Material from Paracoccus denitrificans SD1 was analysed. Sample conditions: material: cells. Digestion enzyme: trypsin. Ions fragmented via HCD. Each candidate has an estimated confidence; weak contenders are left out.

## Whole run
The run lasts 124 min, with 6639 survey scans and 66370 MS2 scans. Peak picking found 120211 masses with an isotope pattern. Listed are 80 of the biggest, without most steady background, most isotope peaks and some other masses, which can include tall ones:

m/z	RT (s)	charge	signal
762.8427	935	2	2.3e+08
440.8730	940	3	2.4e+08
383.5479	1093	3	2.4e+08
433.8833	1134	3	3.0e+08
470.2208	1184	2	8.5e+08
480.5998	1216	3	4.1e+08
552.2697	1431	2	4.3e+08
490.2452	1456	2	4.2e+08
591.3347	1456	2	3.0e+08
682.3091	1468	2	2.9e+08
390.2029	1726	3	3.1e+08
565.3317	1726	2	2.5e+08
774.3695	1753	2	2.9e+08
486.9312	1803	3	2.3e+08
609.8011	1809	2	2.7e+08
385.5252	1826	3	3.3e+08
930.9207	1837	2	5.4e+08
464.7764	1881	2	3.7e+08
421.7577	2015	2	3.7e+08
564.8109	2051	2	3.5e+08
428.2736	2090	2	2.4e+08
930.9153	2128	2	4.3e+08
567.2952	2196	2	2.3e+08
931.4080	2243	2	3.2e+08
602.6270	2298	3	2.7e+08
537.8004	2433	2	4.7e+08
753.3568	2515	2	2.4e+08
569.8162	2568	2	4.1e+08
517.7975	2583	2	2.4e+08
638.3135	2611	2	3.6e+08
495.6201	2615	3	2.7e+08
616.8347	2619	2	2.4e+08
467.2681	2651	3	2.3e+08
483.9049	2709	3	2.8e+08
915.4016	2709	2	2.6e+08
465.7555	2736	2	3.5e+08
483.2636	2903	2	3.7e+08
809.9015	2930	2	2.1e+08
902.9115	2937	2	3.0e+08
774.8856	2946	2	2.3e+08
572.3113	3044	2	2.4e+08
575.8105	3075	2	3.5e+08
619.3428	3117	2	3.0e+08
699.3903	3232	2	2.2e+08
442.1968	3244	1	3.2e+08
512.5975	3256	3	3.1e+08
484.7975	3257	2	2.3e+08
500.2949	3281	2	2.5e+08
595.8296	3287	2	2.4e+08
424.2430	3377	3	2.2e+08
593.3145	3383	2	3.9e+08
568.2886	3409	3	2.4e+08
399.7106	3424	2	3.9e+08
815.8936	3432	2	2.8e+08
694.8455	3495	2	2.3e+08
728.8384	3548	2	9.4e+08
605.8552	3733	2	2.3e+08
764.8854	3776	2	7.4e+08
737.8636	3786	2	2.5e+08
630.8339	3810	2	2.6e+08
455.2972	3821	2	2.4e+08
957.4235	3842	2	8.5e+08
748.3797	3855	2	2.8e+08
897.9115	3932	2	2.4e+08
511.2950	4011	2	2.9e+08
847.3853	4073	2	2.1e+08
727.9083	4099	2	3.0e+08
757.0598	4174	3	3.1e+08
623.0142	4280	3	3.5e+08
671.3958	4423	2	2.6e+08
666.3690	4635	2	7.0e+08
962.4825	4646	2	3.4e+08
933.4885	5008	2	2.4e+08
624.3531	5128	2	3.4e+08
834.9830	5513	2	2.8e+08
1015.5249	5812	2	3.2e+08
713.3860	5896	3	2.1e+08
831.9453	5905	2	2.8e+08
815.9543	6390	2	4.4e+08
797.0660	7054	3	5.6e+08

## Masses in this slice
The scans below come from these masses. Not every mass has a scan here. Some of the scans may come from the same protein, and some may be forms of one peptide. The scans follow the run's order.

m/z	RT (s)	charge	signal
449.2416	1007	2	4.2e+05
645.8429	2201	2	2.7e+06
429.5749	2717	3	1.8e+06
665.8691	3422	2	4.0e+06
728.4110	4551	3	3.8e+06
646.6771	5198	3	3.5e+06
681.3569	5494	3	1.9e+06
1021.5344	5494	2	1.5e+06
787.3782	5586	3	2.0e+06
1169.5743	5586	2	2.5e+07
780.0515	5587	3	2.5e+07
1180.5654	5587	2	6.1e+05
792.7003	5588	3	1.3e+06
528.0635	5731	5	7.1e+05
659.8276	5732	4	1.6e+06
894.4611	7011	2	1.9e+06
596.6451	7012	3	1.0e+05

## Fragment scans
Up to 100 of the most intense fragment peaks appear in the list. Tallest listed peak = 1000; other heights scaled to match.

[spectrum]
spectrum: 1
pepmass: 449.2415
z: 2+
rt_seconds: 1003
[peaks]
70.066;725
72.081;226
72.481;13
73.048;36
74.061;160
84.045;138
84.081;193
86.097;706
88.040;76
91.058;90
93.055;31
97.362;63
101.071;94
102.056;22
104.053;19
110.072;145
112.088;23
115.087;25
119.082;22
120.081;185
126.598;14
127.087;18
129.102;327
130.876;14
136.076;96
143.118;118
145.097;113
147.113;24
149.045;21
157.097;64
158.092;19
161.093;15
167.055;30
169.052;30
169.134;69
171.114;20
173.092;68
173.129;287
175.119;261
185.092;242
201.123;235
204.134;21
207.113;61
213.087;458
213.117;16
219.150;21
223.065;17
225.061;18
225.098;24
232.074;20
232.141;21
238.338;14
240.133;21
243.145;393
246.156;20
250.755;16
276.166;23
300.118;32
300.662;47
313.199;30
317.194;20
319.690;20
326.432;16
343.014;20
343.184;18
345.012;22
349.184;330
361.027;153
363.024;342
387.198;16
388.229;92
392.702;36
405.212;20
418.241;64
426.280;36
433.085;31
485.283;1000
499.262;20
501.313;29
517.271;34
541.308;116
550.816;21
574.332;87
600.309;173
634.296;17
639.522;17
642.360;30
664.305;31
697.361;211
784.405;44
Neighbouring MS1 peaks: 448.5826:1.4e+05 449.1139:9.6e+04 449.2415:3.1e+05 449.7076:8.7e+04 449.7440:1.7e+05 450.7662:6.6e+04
Candidate sequences:
* ISPDPAAAR (secure)
Interpreted peaks:
- 175.119: y1
- 246.156: y2
- 317.194: y3
- 388.229: y4
- 485.283: y5
- 243.145: y5(2+)
- 600.309: y6
- 300.662: y6(2+)
- 697.361: y7
- 349.184: y7(2+)
- 392.702: y8(2+)
- 201.123: b2
- 158.092: y1-NH3
- 173.129: a2
- 157.097: int(SP-CO)
- 185.092: int(SP)
- 213.087: int(PD)
- 240.133: int(PAA)
- 300.118: int(SPD)
- 70.066: immonium P
- 86.097: immonium L/I
- 88.040: immonium D
- 112.088: immonium R-NH3

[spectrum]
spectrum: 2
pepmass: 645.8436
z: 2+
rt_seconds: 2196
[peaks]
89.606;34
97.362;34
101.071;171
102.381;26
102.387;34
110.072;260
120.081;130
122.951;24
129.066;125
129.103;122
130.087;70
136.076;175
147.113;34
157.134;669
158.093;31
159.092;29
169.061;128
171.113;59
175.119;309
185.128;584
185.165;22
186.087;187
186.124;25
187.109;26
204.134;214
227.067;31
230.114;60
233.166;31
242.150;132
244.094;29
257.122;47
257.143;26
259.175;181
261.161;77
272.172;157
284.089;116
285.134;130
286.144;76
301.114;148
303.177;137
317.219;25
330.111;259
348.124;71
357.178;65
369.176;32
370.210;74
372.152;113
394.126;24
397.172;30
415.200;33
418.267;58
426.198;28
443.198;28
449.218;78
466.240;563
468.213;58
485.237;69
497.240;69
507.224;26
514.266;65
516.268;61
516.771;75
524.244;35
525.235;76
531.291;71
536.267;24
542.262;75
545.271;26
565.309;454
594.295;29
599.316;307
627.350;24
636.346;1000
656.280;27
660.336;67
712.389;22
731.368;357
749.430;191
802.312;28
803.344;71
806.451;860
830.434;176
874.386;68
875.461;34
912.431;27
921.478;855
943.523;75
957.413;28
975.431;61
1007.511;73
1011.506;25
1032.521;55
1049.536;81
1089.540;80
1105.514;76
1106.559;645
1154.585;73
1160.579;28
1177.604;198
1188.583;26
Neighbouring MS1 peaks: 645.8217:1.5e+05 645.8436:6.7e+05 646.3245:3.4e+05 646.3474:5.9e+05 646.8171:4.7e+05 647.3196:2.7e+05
Candidate sequences:
* LAGQDGLAVYQR (secure)
Interpreted peaks:
- 175.119: y1
- 303.177: y2
- 466.240: y3
- 565.309: y4
- 636.346: y5
- 749.430: y6
- 806.451: y7
- 921.478: y8
- 1049.536: y9
- 1106.559: y10
- 1177.604: y11
- 185.128: b2
- 242.150: b3
- 370.210: b4
- 485.237: b5
- 542.262: b6
- 158.093: y1-NH3
- 449.218: y3-NH3
- 516.268: y9-H2O(2+)
- 1089.540: y10-NH3
- 545.271: y10-NH3(2+)
- 1160.579: y11-NH3
- 468.213: b5-NH3
- 524.244: b6-H2O
- 525.235: b6-NH3
- 157.134: a2
- 129.066: int(AG)
- 171.113: int(GL)
- 186.087: int(GQ)
- 244.094: int(QD)
- 257.122: int(AGQ)
- 301.114: int(GQD)
- 357.178: int(DGLA)
- 372.152: int(AGQD)
- 101.071: immonium Q
- 136.076: immonium Y
- 516.771: y9-H2O(2+) 13C
Likely also present: HFEQNFATIGK (2+), giving y1 147.113, y2 204.134, b2 285.134, y3 317.219, y4 418.267, b5 656.280, b6 803.344, b7 874.386, b8 975.431, y9 1007.511, y10 1154.585

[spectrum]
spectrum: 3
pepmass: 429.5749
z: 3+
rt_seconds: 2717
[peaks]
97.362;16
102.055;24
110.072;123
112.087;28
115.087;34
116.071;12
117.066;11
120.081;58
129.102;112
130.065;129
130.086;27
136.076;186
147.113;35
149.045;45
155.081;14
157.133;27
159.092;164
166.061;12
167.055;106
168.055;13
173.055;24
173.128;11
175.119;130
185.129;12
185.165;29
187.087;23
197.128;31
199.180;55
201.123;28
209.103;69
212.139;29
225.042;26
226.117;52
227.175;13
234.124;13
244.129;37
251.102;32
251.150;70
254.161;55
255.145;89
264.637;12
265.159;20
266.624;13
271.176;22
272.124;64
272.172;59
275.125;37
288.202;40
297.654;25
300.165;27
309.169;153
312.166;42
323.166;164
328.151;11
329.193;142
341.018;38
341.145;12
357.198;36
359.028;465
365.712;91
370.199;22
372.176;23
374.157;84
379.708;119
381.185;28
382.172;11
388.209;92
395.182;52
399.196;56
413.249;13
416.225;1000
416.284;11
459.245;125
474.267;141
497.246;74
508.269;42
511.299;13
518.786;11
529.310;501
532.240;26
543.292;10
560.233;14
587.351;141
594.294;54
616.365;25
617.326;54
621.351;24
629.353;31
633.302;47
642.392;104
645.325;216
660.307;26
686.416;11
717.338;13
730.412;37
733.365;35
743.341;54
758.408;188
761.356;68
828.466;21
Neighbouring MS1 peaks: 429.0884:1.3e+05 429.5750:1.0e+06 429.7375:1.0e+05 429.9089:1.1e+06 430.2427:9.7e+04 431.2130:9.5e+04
Candidate sequences:
* LHHAWLISGPR (secure)
Interpreted peaks:
- 175.119: y1
- 272.172: y2
- 329.193: y3
- 416.225: y4
- 529.310: y5
- 265.159: y5(2+)
- 642.392: y6
- 828.466: y7
- 518.786: y9(2+)
- 251.150: b2
- 388.209: b3
- 459.245: b4
- 645.325: b5
- 323.166: b5(2+)
- 758.408: b6
- 379.708: b6(2+)
- 254.161: y2-H2O
- 255.145: y2-NH3
- 312.166: y3-NH3
- 399.196: y4-NH3
- 511.299: y5-H2O
- 370.199: b3-H2O
- 617.326: a5
- 730.412: a6
- 155.081: int(GP)
- 173.128: int(IS-CO)
- 199.180: int(LI-CO)
- 201.123: int(IS)
- 209.103: int(HA)
- 227.175: int(LI)
- 275.125: int(HH)
- 395.182: int(HAW)
- 508.269: int(HAWL)
- 532.240: int(HHAW)
- 110.072: immonium H
- 112.087: immonium R-NH3
- 159.092: immonium W

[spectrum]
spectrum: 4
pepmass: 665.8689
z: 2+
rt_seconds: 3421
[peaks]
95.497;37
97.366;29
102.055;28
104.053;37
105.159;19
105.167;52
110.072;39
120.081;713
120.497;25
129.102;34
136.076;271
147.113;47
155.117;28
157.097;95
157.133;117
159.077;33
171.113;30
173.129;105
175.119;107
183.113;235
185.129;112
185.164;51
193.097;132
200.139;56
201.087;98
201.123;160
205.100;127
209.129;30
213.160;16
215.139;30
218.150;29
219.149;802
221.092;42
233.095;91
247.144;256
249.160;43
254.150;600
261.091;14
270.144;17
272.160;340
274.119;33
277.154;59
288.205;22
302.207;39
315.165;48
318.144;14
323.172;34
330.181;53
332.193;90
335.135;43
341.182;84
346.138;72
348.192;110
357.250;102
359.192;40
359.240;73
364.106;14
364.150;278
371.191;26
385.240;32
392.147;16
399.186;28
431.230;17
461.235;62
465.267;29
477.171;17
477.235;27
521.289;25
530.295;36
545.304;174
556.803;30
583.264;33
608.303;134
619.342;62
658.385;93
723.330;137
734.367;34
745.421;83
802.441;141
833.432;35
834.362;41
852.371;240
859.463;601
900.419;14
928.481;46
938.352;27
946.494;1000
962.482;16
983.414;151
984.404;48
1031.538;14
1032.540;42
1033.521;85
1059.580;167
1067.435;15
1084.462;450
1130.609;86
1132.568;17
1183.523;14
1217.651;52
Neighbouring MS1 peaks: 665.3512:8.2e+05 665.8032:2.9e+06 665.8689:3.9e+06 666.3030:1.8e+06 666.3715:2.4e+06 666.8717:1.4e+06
Candidate sequences:
* LSALSGGSIGEALR (secure)
Interpreted peaks:
- 175.119: y1
- 288.205: y2
- 359.240: y3
- 545.304: y5
- 658.385: y6
- 745.421: y7
- 802.441: y8
- 859.463: y9
- 946.494: y10
- 1059.580: y11
- 530.295: y11(2+)
- 1130.609: y12
- 1217.651: y13
- 201.123: b2
- 272.160: b3
- 385.240: b4
- 928.481: y10-H2O
- 521.289: y11-H2O(2+)
- 556.803: y12-H2O(2+)
- 183.113: b2-H2O
- 254.150: b3-H2O
- 173.129: a2
- 357.250: a4
- 315.165: int(LSGG)
- 359.192: int(SALS)
- 371.191: int(IGEA)
- 102.055: immonium E
Likely also present: FVTMEDFENAK (2+), giving y1 147.113, y2 218.150, b2 247.144, y3 332.193, b3 348.192, y4 461.235, y5 608.303, y6 723.330, y7 852.371, y8 983.414, y9 1084.462, y10 1183.523

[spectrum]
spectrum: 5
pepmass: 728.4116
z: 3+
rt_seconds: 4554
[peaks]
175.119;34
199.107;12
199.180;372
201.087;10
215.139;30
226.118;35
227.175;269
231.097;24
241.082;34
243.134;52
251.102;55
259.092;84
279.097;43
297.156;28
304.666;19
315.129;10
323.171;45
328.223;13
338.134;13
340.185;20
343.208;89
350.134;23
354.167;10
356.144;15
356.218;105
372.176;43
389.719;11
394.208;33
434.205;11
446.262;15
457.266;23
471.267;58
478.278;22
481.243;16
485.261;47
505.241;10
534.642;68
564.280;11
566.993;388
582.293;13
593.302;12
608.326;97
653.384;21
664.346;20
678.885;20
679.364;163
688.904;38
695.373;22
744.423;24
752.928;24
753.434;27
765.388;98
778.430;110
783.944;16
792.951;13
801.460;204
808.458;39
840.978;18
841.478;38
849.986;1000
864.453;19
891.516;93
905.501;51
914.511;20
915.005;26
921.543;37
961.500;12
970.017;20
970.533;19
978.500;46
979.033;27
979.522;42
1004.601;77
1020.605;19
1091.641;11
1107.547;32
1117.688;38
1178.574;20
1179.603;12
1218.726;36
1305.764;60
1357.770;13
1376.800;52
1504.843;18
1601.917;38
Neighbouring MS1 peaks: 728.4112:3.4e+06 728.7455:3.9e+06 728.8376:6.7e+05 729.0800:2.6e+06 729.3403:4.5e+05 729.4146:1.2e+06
Candidate sequences:
* LLEEPPQASTLLLVAHQPAR (secure)
Interpreted peaks:
- 175.119: y1
- 343.208: y3
- 471.267: y4
- 608.326: y5
- 304.666: y5(2+)
- 340.185: y6(2+)
- 778.430: y7
- 389.719: y7(2+)
- 891.516: y8
- 446.262: y8(2+)
- 1004.601: y9
- 1117.688: y10
- 1218.726: y11
- 1305.764: y12
- 653.384: y12(2+)
- 1376.800: y13
- 688.904: y13(2+)
- 752.928: y14(2+)
- 1601.917: y15
- 801.460: y15(2+)
- 849.986: y16(2+)
- 914.511: y17(2+)
- 979.033: y18(2+)
- 227.175: b2
- 356.218: b3
- 485.261: b4
- 679.364: b6
- 744.423: y14-NH3(2+)
- 792.951: y15-NH3(2+)
- 840.978: y16-H2O(2+)
- 841.478: y16-NH3(2+)
- 905.501: y17-H2O(2+)
- 970.017: y18-H2O(2+)
- 199.180: a2
- 328.223: a3
- 457.266: a4
- 215.139: int(TL)
- 226.118: int(PQ)
- 231.097: int(EE-CO)
- 241.082: int(EE-H2O)
- 243.134: int(LE)
- 259.092: int(EE)
- 297.156: int(PQA)
- 323.171: int(PPQ)
- 338.134: int(EEP-H2O)
- 354.167: int(LEE-H2O)
- 356.144: int(EEP)
- 372.176: int(LEE)
- 394.208: int(PPQA)
- 481.243: int(PPQAS)
- 753.434: y14(2+) 13C
- 915.005: y17(2+) 13C

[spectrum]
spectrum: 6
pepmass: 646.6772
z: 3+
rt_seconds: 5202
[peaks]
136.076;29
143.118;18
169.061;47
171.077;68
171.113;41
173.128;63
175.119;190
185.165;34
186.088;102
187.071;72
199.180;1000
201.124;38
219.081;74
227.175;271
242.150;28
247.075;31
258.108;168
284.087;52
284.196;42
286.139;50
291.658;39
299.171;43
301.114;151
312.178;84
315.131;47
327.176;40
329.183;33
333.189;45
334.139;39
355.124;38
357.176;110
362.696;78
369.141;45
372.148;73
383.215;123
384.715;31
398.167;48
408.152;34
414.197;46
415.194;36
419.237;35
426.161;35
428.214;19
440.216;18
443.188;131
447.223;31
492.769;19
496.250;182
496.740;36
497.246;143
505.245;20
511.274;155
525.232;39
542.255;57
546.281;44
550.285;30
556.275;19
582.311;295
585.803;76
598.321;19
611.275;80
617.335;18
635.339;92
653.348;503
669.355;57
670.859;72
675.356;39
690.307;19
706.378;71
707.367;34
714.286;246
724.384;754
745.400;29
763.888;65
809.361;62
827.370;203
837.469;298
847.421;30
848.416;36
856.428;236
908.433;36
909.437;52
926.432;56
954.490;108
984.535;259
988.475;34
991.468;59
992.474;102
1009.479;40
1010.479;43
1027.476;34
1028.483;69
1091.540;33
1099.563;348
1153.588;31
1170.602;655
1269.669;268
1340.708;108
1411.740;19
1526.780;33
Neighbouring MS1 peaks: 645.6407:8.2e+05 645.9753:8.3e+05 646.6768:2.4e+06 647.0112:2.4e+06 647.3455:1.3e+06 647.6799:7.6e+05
Candidate sequences:
* IIGQDAAVADFLAAAQAHR (secure)
Interpreted peaks:
- 175.119: y1
- 312.178: y2
- 383.215: y3
- 511.274: y4
- 582.311: y5
- 291.658: y5(2+)
- 653.348: y6
- 327.176: y6(2+)
- 724.384: y7
- 362.696: y7(2+)
- 837.469: y8
- 419.237: y8(2+)
- 984.535: y9
- 492.769: y9(2+)
- 1099.563: y10
- 550.285: y10(2+)
- 1170.602: y11
- 585.803: y11(2+)
- 1269.669: y12
- 635.339: y12(2+)
- 1340.708: y13
- 670.859: y13(2+)
- 1411.740: y14
- 706.378: y14(2+)
- 1526.780: y15
- 763.888: y15(2+)
- 856.428: y17(2+)
- 227.175: b2
- 284.196: b3
- 598.321: b6
- 669.355: b7
- 954.490: b10
- 847.421: y17-H2O(2+)
- 199.180: a2
- 143.118: int(IG-CO)
- 171.113: int(IG)
- 186.088: int(GQ)
- 187.071: int(DA)
- 242.150: int(AAV)
- 258.108: int(DAA)
- 286.139: int(VAD)
- 299.171: int(IGQ)
- 301.114: int(GQD)
- 315.131: int(QDA)
- 334.139: int(ADF)
- 357.176: int(DAAV)
- 372.148: int(GQDA)
- 414.197: int(IGQD)
- 447.223: int(ADFL)

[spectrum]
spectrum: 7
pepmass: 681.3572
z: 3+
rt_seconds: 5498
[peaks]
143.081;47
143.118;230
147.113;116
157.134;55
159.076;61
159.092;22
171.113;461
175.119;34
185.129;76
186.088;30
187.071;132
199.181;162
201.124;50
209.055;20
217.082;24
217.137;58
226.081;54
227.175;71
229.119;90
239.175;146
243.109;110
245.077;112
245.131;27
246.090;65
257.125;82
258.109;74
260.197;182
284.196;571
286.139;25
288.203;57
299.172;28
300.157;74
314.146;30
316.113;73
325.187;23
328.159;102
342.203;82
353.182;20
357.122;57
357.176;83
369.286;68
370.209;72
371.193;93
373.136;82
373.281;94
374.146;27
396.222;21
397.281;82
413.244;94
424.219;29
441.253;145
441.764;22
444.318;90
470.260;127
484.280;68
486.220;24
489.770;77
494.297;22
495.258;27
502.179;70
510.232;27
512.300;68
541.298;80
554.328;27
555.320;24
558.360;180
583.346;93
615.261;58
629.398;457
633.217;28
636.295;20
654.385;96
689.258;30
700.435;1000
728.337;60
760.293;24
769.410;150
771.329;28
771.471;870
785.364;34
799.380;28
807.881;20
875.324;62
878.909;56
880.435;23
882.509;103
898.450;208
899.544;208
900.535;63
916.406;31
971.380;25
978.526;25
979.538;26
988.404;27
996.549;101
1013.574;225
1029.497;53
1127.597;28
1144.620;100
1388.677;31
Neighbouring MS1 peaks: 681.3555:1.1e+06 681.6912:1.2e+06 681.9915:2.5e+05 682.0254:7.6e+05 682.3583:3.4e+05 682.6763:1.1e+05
Candidate sequences:
* VAIIDAADEMNQAAANALLK (secure)
Interpreted peaks:
- 147.113: y1
- 260.197: y2
- 373.281: y3
- 444.318: y4
- 558.360: y5
- 629.398: y6
- 700.435: y7
- 771.471: y8
- 1013.574: y10
- 1144.620: y11
- 1388.677: y13
- 171.113: b2
- 284.196: b3
- 397.281: b4
- 583.346: b6
- 654.385: b7
- 769.410: b8
- 898.450: b9
- 1029.497: b10
- 882.509: y9-NH3
- 996.549: y10-NH3
- 1127.597: y11-NH3
- 494.297: b5-H2O
- 880.435: b9-H2O
- 143.118: a2
- 369.286: a4
- 143.081: int(AA)
- 157.134: int(AI-CO)
- 159.076: int(DA-CO)
- 185.129: int(AI)
- 186.088: int(AN)
- 187.071: int(DA)
- 199.181: int(II-CO)
- 201.124: int(ID-CO)
- 217.082: int(DE-CO)
- 227.175: int(II)
- 229.119: int(ID)
- 243.109: int(NQ)
- 245.077: int(DE)
- 246.090: int(MN)
- 257.125: int(AAN)
- 258.109: int(DAA)
- 299.172: int(NAL)
- 300.157: int(IDA)
- 314.146: int(NQA)
- 316.113: int(ADE)
- 328.159: int(AAAN)
- 342.203: int(IID)
- 370.209: int(ANAL)
- 371.193: int(IDAA)
- 373.136: int(DAAD)
- 374.146: int(MNQ)

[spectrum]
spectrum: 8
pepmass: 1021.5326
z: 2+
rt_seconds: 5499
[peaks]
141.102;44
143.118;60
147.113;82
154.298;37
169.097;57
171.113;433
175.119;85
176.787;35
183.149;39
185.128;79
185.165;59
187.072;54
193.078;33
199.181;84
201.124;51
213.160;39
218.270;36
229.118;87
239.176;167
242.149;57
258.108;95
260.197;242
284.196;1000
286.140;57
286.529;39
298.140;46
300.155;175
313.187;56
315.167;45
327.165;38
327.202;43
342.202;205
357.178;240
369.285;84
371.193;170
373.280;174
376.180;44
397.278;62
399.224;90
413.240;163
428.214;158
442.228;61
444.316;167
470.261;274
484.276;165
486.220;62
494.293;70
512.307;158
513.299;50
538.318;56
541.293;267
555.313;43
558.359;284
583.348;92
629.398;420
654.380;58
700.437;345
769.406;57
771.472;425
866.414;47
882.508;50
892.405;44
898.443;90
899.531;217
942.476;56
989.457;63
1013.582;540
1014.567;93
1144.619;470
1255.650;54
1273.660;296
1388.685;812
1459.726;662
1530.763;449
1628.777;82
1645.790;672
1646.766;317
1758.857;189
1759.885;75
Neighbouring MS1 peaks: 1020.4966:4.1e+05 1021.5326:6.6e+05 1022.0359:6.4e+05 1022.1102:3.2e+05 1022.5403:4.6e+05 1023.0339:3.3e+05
Same neutral mass as scan 7, at another charge and at about the same time. The peaks in common include scan 7's y4, y5, y6, y7, y8, y10, y11 and y13.
Candidate sequences:
* VAIIDAADEMNQAAANALLK (secure)
Interpreted peaks:
- 147.113: y1
- 260.197: y2
- 373.280: y3
- 444.316: y4
- 558.359: y5
- 629.398: y6
- 700.437: y7
- 771.472: y8
- 899.531: y9
- 1013.582: y10
- 1144.619: y11
- 1273.660: y12
- 1388.685: y13
- 1459.726: y14
- 1530.763: y15
- 1645.790: y16
- 1758.857: y17
- 171.113: b2
- 284.196: b3
- 397.278: b4
- 512.307: b5
- 583.348: b6
- 654.380: b7
- 769.406: b8
- 898.443: b9
- 882.508: y9-NH3
- 1255.650: y12-H2O
- 1628.777: y16-NH3
- 494.293: b5-H2O
- 143.118: a2
- 369.285: a4
- 185.128: int(AI)
- 187.072: int(DA)
- 201.124: int(ID-CO)
- 229.118: int(ID)
- 258.108: int(DAA)
- 300.155: int(IDA)
- 342.202: int(IID)
- 371.193: int(IDAA)
- 413.240: int(AIID)

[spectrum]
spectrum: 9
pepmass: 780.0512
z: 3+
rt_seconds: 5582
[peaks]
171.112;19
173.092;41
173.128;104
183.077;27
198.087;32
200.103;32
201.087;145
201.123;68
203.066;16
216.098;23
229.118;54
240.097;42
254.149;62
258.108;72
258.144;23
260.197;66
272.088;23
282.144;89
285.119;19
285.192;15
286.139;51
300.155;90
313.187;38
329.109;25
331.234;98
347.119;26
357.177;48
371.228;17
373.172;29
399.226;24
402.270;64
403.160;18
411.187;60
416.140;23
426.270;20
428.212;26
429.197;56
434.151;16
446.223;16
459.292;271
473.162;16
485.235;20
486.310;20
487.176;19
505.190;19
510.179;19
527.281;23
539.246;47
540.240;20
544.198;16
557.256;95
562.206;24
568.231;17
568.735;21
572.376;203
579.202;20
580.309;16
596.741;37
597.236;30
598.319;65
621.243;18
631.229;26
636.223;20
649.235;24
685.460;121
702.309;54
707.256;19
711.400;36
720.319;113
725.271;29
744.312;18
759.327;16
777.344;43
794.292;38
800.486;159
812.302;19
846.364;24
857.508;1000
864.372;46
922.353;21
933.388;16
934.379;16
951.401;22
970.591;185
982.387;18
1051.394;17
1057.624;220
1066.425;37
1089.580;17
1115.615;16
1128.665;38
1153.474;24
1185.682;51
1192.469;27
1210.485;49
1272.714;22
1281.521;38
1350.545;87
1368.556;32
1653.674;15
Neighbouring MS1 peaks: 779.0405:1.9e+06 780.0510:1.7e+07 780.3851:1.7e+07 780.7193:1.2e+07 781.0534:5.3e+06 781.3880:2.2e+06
Candidate sequences:
* EAVEQYGSSDSGASLGDILGAALK (secure)
Interpreted peaks:
- 260.197: y2
- 331.234: y3
- 402.270: y4
- 459.292: y5
- 572.376: y6
- 685.460: y7
- 800.486: y8
- 857.508: y9
- 970.591: y10
- 1057.624: y11
- 1128.665: y12
- 1185.682: y13
- 1272.714: y14
- 201.087: b2
- 300.155: b3
- 429.197: b4
- 557.256: b5
- 720.319: b6
- 777.344: b7
- 864.372: b8
- 951.401: b9
- 1066.425: b10
- 1210.485: b12
- 1281.521: b13
- 1368.556: b14
- 1653.674: b17
- 183.077: b2-H2O
- 282.144: b3-H2O
- 411.187: b4-H2O
- 539.246: b5-H2O
- 702.309: b6-H2O
- 759.327: b7-H2O
- 846.364: b8-H2O
- 933.388: b9-H2O
- 934.379: b9-NH3
- 1192.469: b12-H2O
- 1350.545: b14-H2O
- 173.092: a2
- 171.112: int(AV)
- 173.128: int(SL-CO)
- 198.087: int(SGA-H2O)
- 200.103: int(GAA)
- 201.123: int(SL)
- 203.066: int(SD)
- 216.098: int(SGA)
- 229.118: int(VE)
- 240.097: int(EQ-H2O)
- 258.108: int(EQ)
- 258.144: int(SLG)
- 286.139: int(LGD)
- 313.187: int(LGAA)
- 347.119: int(GSSD)
- 357.177: int(VEQ)
- 373.172: int(SLGD)
- 399.226: int(LGDI)
- 428.212: int(AVEQ)

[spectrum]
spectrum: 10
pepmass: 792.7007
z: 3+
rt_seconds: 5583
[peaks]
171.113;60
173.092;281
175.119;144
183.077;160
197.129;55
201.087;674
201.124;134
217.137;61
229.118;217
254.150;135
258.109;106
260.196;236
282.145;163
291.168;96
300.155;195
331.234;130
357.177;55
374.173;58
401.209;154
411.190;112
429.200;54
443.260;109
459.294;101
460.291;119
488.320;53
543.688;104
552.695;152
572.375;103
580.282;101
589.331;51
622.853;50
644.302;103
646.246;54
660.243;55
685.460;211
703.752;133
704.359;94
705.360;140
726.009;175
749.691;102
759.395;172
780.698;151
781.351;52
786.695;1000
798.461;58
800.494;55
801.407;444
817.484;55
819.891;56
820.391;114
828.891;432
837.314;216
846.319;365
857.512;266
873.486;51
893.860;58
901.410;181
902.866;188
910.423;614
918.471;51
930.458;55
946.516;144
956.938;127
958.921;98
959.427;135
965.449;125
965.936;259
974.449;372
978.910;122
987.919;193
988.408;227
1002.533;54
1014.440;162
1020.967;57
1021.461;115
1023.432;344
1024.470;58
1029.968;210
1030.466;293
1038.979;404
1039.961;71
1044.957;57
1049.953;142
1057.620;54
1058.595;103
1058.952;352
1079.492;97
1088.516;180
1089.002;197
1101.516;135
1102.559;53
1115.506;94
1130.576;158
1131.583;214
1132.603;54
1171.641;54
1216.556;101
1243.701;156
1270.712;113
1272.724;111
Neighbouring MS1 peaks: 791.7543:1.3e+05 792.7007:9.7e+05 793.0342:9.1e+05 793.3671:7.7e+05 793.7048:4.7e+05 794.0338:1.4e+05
Compared with scan 9, this peptide measures about 37.95 Da heavier. The peaks in common include that scan's y3, y5, y6, y7, y8, y9, y11 and y14.
Candidate sequences:
* EAVEQYGSSDSGASLGDILGAALK with a calcium ion in place of two protons (+37.947 Da); the site is not settled (probable)
Interpreted peaks:
- 260.196: y2
- 331.234: y3
- 459.294: y5
- 572.375: y6
- 685.460: y7
- 800.494: y8
- 857.512: y9
- 1057.620: y11
- 1272.724: y14
- 828.891: y18(2+)
- 910.423: y19(2+)
- 974.449: y20(2+)
- 1038.979: y21(2+)
- 1088.516: y22(2+)
- 726.009: y22(3+)
- 749.691: y23(3+)
- 201.087: b2
- 300.155: b3
- 429.200: b4
- 819.891: y18-H2O(2+)
- 820.391: y18-NH3(2+)
- 901.410: y19-H2O(2+)
- 965.449: y20-H2O(2+)
- 965.936: y20-NH3(2+)
- 1029.968: y21-H2O(2+)
- 1030.466: y21-NH3(2+)
- 1079.492: y22-H2O(2+)
- 1115.506: y23-NH3(2+)
- 183.077: b2-H2O
- 282.145: b3-H2O
- 411.190: b4-H2O
- 173.092: a2
- 786.695: parent-H2O(3+)
- 171.113: int(AV)
- 201.124: int(SL)
- 229.118: int(VE)
- 258.109: int(EQ)
- 357.177: int(VEQ)

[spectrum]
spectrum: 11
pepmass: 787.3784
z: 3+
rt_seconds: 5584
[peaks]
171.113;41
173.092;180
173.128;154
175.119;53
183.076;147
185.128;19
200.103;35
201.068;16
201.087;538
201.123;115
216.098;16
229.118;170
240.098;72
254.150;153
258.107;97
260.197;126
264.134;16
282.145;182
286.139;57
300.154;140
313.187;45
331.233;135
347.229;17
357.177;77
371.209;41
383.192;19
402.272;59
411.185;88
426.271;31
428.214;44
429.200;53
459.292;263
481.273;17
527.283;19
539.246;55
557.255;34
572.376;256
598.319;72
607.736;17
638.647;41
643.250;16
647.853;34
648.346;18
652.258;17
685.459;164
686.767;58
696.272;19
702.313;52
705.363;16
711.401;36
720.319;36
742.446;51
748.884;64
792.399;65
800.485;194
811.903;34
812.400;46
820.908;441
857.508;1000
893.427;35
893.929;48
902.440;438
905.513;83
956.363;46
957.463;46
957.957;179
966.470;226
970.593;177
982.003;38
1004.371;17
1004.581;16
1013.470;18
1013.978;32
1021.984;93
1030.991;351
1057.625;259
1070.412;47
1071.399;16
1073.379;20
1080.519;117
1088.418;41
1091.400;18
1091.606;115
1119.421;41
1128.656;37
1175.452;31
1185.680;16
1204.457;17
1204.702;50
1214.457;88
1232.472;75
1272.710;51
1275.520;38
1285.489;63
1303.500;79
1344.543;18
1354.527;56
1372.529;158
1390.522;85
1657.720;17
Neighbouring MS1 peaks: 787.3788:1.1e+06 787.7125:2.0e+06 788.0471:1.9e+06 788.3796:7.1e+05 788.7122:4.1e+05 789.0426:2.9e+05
Compared with scan 9, this peptide measures about 21.98 Da heavier. Shared peaks include that scan's y7, y8, y9, y10, y11, y12, y13 and y14. Shifted by that mass: scan 9's b10 to 1088.418, b12 to 1232.472, b13 to 1303.500, b14 to 1390.522.
Candidate sequences:
* EAVEQYGSSDSGASLGDILGAALK with a sodium ion in place of a proton (+21.982 Da); the site is not settled (probable)
Interpreted peaks:
- 260.197: y2
- 331.233: y3
- 402.272: y4
- 459.292: y5
- 572.376: y6
- 685.459: y7
- 800.485: y8
- 857.508: y9
- 970.593: y10
- 1057.625: y11
- 1128.656: y12
- 1185.680: y13
- 1272.710: y14
- 705.363: y15(2+)
- 748.884: y16(2+)
- 792.399: y17(2+)
- 820.908: y18(2+)
- 902.440: y19(2+)
- 966.470: y20(2+)
- 1030.991: y21(2+)
- 1080.519: y22(2+)
- 201.087: b2
- 300.154: b3
- 429.200: b4
- 557.255: b5
- 720.319: b6
- 1088.418: b10
- 1175.452: b11
- 1232.472: b12
- 1303.500: b13
- 1390.522: b14
- 811.903: y18-H2O(2+)
- 812.400: y18-NH3(2+)
- 893.427: y19-H2O(2+)
- 893.929: y19-NH3(2+)
- 957.463: y20-H2O(2+)
- 957.957: y20-NH3(2+)
- 1021.984: y21-H2O(2+)
- 183.076: b2-H2O
- 282.145: b3-H2O
- 411.185: b4-H2O
- 539.246: b5-H2O
- 702.313: b6-H2O
- 1070.412: b10-H2O
- 1071.399: b10-NH3
- 1214.457: b12-H2O
- 1285.489: b13-H2O
- 1372.529: b14-H2O
- 173.092: a2
- 171.113: int(AV)
- 173.128: int(SL-CO)
- 185.128: int(AL)
- 200.103: int(GAA)
- 201.123: int(SL)
- 216.098: int(SGA)
- 229.118: int(VE)
- 240.098: int(EQ-H2O)
- 258.107: int(EQ)
- 286.139: int(LGD)
- 313.187: int(LGAA)
- 357.177: int(VEQ)
- 428.214: int(AVEQ)

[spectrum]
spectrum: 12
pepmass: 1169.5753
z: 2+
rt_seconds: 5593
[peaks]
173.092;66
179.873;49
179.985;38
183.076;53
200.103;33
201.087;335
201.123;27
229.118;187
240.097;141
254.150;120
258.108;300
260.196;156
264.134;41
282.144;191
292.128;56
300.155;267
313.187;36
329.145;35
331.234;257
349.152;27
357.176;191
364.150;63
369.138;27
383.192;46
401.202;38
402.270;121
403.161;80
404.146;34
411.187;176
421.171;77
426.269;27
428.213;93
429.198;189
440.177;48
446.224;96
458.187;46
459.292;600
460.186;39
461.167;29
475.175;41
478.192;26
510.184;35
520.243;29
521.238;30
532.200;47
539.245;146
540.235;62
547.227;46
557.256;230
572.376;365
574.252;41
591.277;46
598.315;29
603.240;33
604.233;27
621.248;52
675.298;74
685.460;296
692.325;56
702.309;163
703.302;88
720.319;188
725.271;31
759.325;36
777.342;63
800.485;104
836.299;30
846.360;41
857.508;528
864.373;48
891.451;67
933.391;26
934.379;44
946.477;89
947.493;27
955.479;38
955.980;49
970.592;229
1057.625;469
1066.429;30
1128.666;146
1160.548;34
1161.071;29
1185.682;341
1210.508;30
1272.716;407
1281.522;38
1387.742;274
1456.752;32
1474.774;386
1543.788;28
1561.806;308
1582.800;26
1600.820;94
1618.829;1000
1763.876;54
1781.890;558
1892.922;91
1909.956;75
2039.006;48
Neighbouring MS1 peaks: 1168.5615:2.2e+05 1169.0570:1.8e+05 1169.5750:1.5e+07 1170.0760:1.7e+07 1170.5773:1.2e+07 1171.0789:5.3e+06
The same neutral mass as scan 9, in a different charge state and at about the same time. Shared peaks include scan 9's y7, y8, y9, y10, y11, y12, y13 and y14.
Candidate sequences:
* EAVEQYGSSDSGASLGDILGAALK (secure)
Interpreted peaks:
- 260.196: y2
- 331.234: y3
- 402.270: y4
- 459.292: y5
- 572.376: y6
- 685.460: y7
- 800.485: y8
- 857.508: y9
- 970.592: y10
- 1057.625: y11
- 1128.666: y12
- 1185.682: y13
- 1272.716: y14
- 1387.742: y15
- 1474.774: y16
- 1561.806: y17
- 1618.829: y18
- 1781.890: y19
- 891.451: y19(2+)
- 1909.956: y20
- 955.479: y20(2+)
- 2039.006: y21
- 201.087: b2
- 300.155: b3
- 429.198: b4
- 557.256: b5
- 720.319: b6
- 777.342: b7
- 864.373: b8
- 1066.429: b10
- 1281.522: b13
- 1456.752: y16-H2O
- 1543.788: y17-H2O
- 1600.820: y18-H2O
- 1763.876: y19-H2O
- 1892.922: y20-NH3
- 946.477: y20-H2O(2+)
- 183.076: b2-H2O
- 282.144: b3-H2O
- 411.187: b4-H2O
- 539.245: b5-H2O
- 540.235: b5-NH3
- 702.309: b6-H2O
- 759.325: b7-H2O
- 846.360: b8-H2O
- 933.391: b9-H2O
- 934.379: b9-NH3
- 173.092: a2
- 401.202: a4
- 692.325: a6
- 200.103: int(GAA)
- 201.123: int(SL)
- 229.118: int(VE)
- 240.097: int(EQ-H2O)
- 258.108: int(EQ)
- 264.134: int(QY-CO)
- 292.128: int(QY)
- 313.187: int(LGAA)
- 349.152: int(QYG)
- 357.176: int(VEQ)
- 403.161: int(EQY-H2O)
- 421.171: int(EQY)
- 428.213: int(AVEQ)
- 478.192: int(EQYG)
- 520.243: int(VEQY)
- 955.980: y20(2+) 13C

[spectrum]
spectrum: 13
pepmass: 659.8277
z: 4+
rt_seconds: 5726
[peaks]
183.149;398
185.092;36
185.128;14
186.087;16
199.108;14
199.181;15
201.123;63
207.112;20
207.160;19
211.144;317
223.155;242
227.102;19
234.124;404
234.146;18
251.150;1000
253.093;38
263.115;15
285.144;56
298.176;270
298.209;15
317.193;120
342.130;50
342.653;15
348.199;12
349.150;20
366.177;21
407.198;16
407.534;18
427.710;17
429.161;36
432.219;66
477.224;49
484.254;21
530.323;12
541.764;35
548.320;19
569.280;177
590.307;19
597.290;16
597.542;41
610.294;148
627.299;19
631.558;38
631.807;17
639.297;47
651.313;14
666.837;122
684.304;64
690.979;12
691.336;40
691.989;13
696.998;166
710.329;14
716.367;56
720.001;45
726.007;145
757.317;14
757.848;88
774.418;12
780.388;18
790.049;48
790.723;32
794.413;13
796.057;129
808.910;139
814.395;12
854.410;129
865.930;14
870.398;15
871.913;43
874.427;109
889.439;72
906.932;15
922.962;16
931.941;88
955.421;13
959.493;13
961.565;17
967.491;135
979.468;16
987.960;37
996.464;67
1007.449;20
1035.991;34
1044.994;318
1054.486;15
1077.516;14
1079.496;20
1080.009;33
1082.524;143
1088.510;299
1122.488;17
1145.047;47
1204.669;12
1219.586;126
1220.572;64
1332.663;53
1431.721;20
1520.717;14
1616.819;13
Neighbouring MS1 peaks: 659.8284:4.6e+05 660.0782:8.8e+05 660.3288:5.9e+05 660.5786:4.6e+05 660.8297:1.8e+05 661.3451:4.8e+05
Candidate sequences:
* LHPLSPEDMGQVLHDLGLDHDAAR (secure)
Interpreted peaks:
- 317.193: y3
- 432.219: y4
- 569.280: y5
- 285.144: y5(2+)
- 684.304: y6
- 342.653: y6(2+)
- 854.410: y8
- 427.710: y8(2+)
- 967.491: y9
- 484.254: y9(2+)
- 1082.524: y10
- 541.764: y10(2+)
- 1219.586: y11
- 610.294: y11(2+)
- 407.198: y11(3+)
- 1332.663: y12
- 666.837: y12(2+)
- 1431.721: y13
- 716.367: y13(2+)
- 780.388: y14(2+)
- 1616.819: y15
- 808.910: y15(2+)
- 874.427: y16(2+)
- 931.941: y17(2+)
- 996.464: y18(2+)
- 1044.994: y19(2+)
- 696.998: y19(3+)
- 1088.510: y20(2+)
- 726.007: y20(3+)
- 1145.047: y21(2+)
- 796.057: y22(3+)
- 597.290: y22(4+)
- 631.558: y23(4+)
- 251.150: b2
- 348.199: b3
- 548.320: b5
- 774.418: b7
- 889.439: b8
- 1077.516: b10
- 865.930: y16-NH3(2+)
- 987.960: y18-NH3(2+)
- 1035.991: y19-H2O(2+)
- 1079.496: y20-H2O(2+)
- 1080.009: y20-NH3(2+)
- 223.155: a2
- 183.149: int(PL-CO)
- 185.092: int(SP)
- 186.087: int(GQ)
- 199.108: int(PE-CO)
- 201.123: int(LS)
- 211.144: int(PL)
- 227.102: int(PE)
- 253.093: int(HD)
- 298.176: int(PLS)
- 342.130: int(PED)
- 366.177: int(LHD)
- 429.161: int(SPED)
- 639.297: int(PLSPED)
- 407.534: y11(3+) 13C
- 597.542: y22(4+) 13C
- 631.807: y23(4+) 13C

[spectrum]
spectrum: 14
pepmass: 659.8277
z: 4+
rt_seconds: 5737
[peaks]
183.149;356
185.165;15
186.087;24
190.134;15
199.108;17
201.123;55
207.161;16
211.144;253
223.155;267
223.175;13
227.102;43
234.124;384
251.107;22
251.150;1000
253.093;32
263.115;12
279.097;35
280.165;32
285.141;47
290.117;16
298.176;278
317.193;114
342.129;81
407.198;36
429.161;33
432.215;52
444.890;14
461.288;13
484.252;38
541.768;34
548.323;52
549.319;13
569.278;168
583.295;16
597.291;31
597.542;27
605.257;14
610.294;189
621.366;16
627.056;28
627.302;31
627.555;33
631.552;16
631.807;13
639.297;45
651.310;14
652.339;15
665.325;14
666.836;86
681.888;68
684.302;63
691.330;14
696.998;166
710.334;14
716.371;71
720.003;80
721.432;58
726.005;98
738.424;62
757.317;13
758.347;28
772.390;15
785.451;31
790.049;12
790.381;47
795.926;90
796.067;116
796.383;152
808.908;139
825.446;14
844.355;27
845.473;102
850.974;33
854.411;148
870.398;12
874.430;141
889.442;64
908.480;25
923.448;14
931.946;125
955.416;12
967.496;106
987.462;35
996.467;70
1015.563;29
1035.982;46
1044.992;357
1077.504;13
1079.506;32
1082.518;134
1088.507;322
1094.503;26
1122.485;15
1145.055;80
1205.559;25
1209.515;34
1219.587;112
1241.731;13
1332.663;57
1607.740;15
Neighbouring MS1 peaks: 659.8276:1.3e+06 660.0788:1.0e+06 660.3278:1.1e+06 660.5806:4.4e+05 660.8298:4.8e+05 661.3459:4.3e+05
The same precursor as scan 13 and at about the same time. Shared peaks include that scan's y18(2+), y19(2+), y19(3+), y20(2+), y20(3+), y21(2+), y22(4+) and y23(4+).
Candidate sequences:
* LHPLSPEDMGQVLHDLGLDHDAAR (secure)
Interpreted peaks:
- 317.193: y3
- 432.215: y4
- 569.278: y5
- 285.141: y5(2+)
- 684.302: y6
- 854.411: y8
- 967.496: y9
- 484.252: y9(2+)
- 1082.518: y10
- 541.768: y10(2+)
- 1219.587: y11
- 610.294: y11(2+)
- 407.198: y11(3+)
- 1332.663: y12
- 666.836: y12(2+)
- 444.890: y12(3+)
- 716.371: y13(2+)
- 808.908: y15(2+)
- 874.430: y16(2+)
- 583.295: y16(3+)
- 931.946: y17(2+)
- 996.467: y18(2+)
- 1044.992: y19(2+)
- 696.998: y19(3+)
- 1088.507: y20(2+)
- 726.005: y20(3+)
- 1145.055: y21(2+)
- 597.291: y22(4+)
- 631.552: y23(4+)
- 251.150: b2
- 461.288: b4
- 548.323: b5
- 889.442: b8
- 1077.504: b10
- 1205.559: b11
- 987.462: y18-H2O(2+)
- 1035.982: y19-H2O(2+)
- 1079.506: y20-H2O(2+)
- 223.155: a2
- 183.149: int(PL-CO)
- 186.087: int(GQ)
- 199.108: int(PE-CO)
- 201.123: int(LS)
- 211.144: int(PL)
- 227.102: int(PE)
- 253.093: int(HD)
- 280.165: int(PLS-H2O)
- 298.176: int(PLS)
- 342.129: int(PED)
- 429.161: int(SPED)
- 639.297: int(PLSPED)
- 597.542: y22(4+) 13C
- 631.807: y23(4+) 13C

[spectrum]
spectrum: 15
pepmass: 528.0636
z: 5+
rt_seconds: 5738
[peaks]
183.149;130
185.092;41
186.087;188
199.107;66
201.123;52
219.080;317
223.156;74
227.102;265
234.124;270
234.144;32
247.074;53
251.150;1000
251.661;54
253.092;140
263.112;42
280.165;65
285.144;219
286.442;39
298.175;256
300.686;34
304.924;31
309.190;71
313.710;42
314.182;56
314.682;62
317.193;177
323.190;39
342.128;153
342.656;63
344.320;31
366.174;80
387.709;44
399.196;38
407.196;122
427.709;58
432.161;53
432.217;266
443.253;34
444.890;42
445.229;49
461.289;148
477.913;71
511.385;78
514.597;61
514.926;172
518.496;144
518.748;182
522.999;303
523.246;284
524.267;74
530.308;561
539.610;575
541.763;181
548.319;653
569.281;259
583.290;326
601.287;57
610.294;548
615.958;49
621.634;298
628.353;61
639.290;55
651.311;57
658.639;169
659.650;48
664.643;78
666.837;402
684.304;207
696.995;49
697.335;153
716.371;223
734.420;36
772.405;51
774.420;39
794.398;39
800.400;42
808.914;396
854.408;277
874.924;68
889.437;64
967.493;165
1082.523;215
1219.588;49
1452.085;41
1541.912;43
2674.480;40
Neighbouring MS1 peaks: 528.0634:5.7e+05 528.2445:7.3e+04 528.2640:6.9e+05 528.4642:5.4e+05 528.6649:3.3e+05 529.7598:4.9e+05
Same neutral mass as scan 13, in a different charge state and at about the same time. The peaks in common include that scan's y10(2+), y11, y11(2+), y11(3+), y12(2+), y13(2+), y15(2+) and y19(3+).
Candidate sequences:
* LHPLSPEDMGQVLHDLGLDHDAAR (secure)
Interpreted peaks:
- 317.193: y3
- 432.217: y4
- 569.281: y5
- 285.144: y5(2+)
- 684.304: y6
- 342.656: y6(2+)
- 399.196: y7(2+)
- 854.408: y8
- 427.709: y8(2+)
- 967.493: y9
- 1082.523: y10
- 541.763: y10(2+)
- 1219.588: y11
- 610.294: y11(2+)
- 407.196: y11(3+)
- 666.837: y12(2+)
- 444.890: y12(3+)
- 716.371: y13(2+)
- 477.913: y13(3+)
- 808.914: y15(2+)
- 539.610: y15(3+)
- 583.290: y16(3+)
- 621.634: y17(3+)
- 664.643: y18(3+)
- 696.995: y19(3+)
- 251.150: b2
- 461.289: b4
- 548.319: b5
- 323.190: b6(2+)
- 774.420: b7
- 387.709: b7(2+)
- 889.437: b8
- 445.229: b8(2+)
- 601.287: y11-H2O(2+)
- 800.400: y15-NH3(2+)
- 530.308: b5-H2O
- 314.182: b6-H2O(2+)
- 223.156: a2
- 185.092: int(SP)
- 186.087: int(GQ)
- 199.107: int(PE-CO)
- 201.123: int(LS)
- 219.080: int(DM-CO)
- 227.102: int(PE)
- 247.074: int(DM)
- 253.092: int(HD)
- 280.165: int(PLS-H2O)
- 298.175: int(PLS)
- 342.128: int(PED)
- 366.174: int(LHD)

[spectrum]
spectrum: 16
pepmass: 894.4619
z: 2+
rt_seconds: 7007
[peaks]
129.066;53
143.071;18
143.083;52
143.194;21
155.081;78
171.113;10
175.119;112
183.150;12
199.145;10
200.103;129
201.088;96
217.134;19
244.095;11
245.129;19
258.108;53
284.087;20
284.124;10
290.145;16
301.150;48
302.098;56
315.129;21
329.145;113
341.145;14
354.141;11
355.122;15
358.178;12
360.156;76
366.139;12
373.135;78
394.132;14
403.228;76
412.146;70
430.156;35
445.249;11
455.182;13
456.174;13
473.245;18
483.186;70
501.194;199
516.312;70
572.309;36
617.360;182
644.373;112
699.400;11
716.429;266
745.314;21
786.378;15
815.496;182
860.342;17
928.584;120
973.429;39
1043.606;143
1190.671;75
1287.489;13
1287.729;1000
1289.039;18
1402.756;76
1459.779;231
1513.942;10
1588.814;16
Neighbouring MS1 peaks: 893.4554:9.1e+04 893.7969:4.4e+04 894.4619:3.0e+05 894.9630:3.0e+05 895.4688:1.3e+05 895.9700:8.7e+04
Candidate sequences:
* AGAEGDPFDLVVTLLDR (secure)
Interpreted peaks:
- 175.119: y1
- 290.145: y2
- 403.228: y3
- 516.312: y4
- 617.360: y5
- 716.429: y6
- 815.496: y7
- 928.584: y8
- 1043.606: y9
- 1190.671: y10
- 1287.729: y11
- 644.373: y11(2+)
- 1402.756: y12
- 1459.779: y13
- 1588.814: y14
- 129.066: b2
- 200.103: b3
- 329.145: b4
- 501.194: b6
- 745.314: b8
- 860.342: b9
- 973.429: b10
- 699.400: y6-NH3
- 483.186: b6-H2O
- 301.150: a4
- 199.145: int(VV)
- 201.088: int(AE)
- 217.134: int(PF-CO)
- 245.129: int(PF)
- 258.108: int(GAE)
- 284.087: int(EGD-H2O)
- 302.098: int(EGD)
- 315.129: int(GAEG)
- 360.156: int(DPF)
- 373.135: int(AEGD)
- 572.309: int(PFDLV)

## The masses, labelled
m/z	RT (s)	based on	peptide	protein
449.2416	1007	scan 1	ISPDPAAAR	DNA polymerase III, delta prime subunit (A1B3Z3)
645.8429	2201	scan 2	LAGQDGLAVYQR	DNA polymerase III, delta prime subunit (A1B3Z3)
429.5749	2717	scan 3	LHHAWLISGPR	DNA polymerase III, delta prime subunit (A1B3Z3)
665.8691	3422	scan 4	LSALSGGSIGEALR	DNA polymerase III, delta prime subunit (A1B3Z3)
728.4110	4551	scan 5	LLEEPPQASTLLLVAHQPAR	DNA polymerase III, delta prime subunit (A1B3Z3)
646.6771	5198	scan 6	IIGQDAAVADFLAAAQAHR	DNA polymerase III, delta prime subunit (A1B3Z3)
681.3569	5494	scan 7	VAIIDAADEMNQAAANALLK	DNA polymerase III, delta prime subunit (A1B3Z3)
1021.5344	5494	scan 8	VAIIDAADEMNQAAANALLK	DNA polymerase III, delta prime subunit (A1B3Z3)
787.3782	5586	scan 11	EAVEQYGSSDSGASLGDILGAALK with a sodium ion in place of a proton (+21.982 Da) (unlocalised)	30S ribosomal protein S1 (A1B8K8)
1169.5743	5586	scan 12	EAVEQYGSSDSGASLGDILGAALK	30S ribosomal protein S1 (A1B8K8)
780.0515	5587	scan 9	EAVEQYGSSDSGASLGDILGAALK	30S ribosomal protein S1 (A1B8K8)
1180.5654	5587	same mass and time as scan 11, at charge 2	EAVEQYGSSDSGASLGDILGAALK, carrying a sodium ion in place of a proton (+21.982 Da) at an undetermined site	30S ribosomal protein S1 (A1B8K8)
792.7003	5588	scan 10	EAVEQYGSSDSGASLGDILGAALK plus a calcium ion in place of two protons (+37.947 Da), site not determined	30S ribosomal protein S1 (A1B8K8)
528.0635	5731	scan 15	LHPLSPEDMGQVLHDLGLDHDAAR	DNA polymerase III, delta prime subunit (A1B3Z3)
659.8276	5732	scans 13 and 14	LHPLSPEDMGQVLHDLGLDHDAAR	DNA polymerase III, delta prime subunit (A1B3Z3)
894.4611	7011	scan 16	AGAEGDPFDLVVTLLDR	DNA polymerase III, delta prime subunit (A1B3Z3)
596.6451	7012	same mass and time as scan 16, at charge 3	AGAEGDPFDLVVTLLDR	DNA polymerase III, delta prime subunit (A1B3Z3)

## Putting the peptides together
- Scans 1, 2, 3, 4, 5, 6, 7, 8, 13, 14, 15 and 16: 9 peptides of DNA polymerase III, delta prime subunit (Pden_2145, A1B3Z3). These scans cover residues 29-58, 143-182, 196-245, 272-288 and 317-325 of its 365 residues.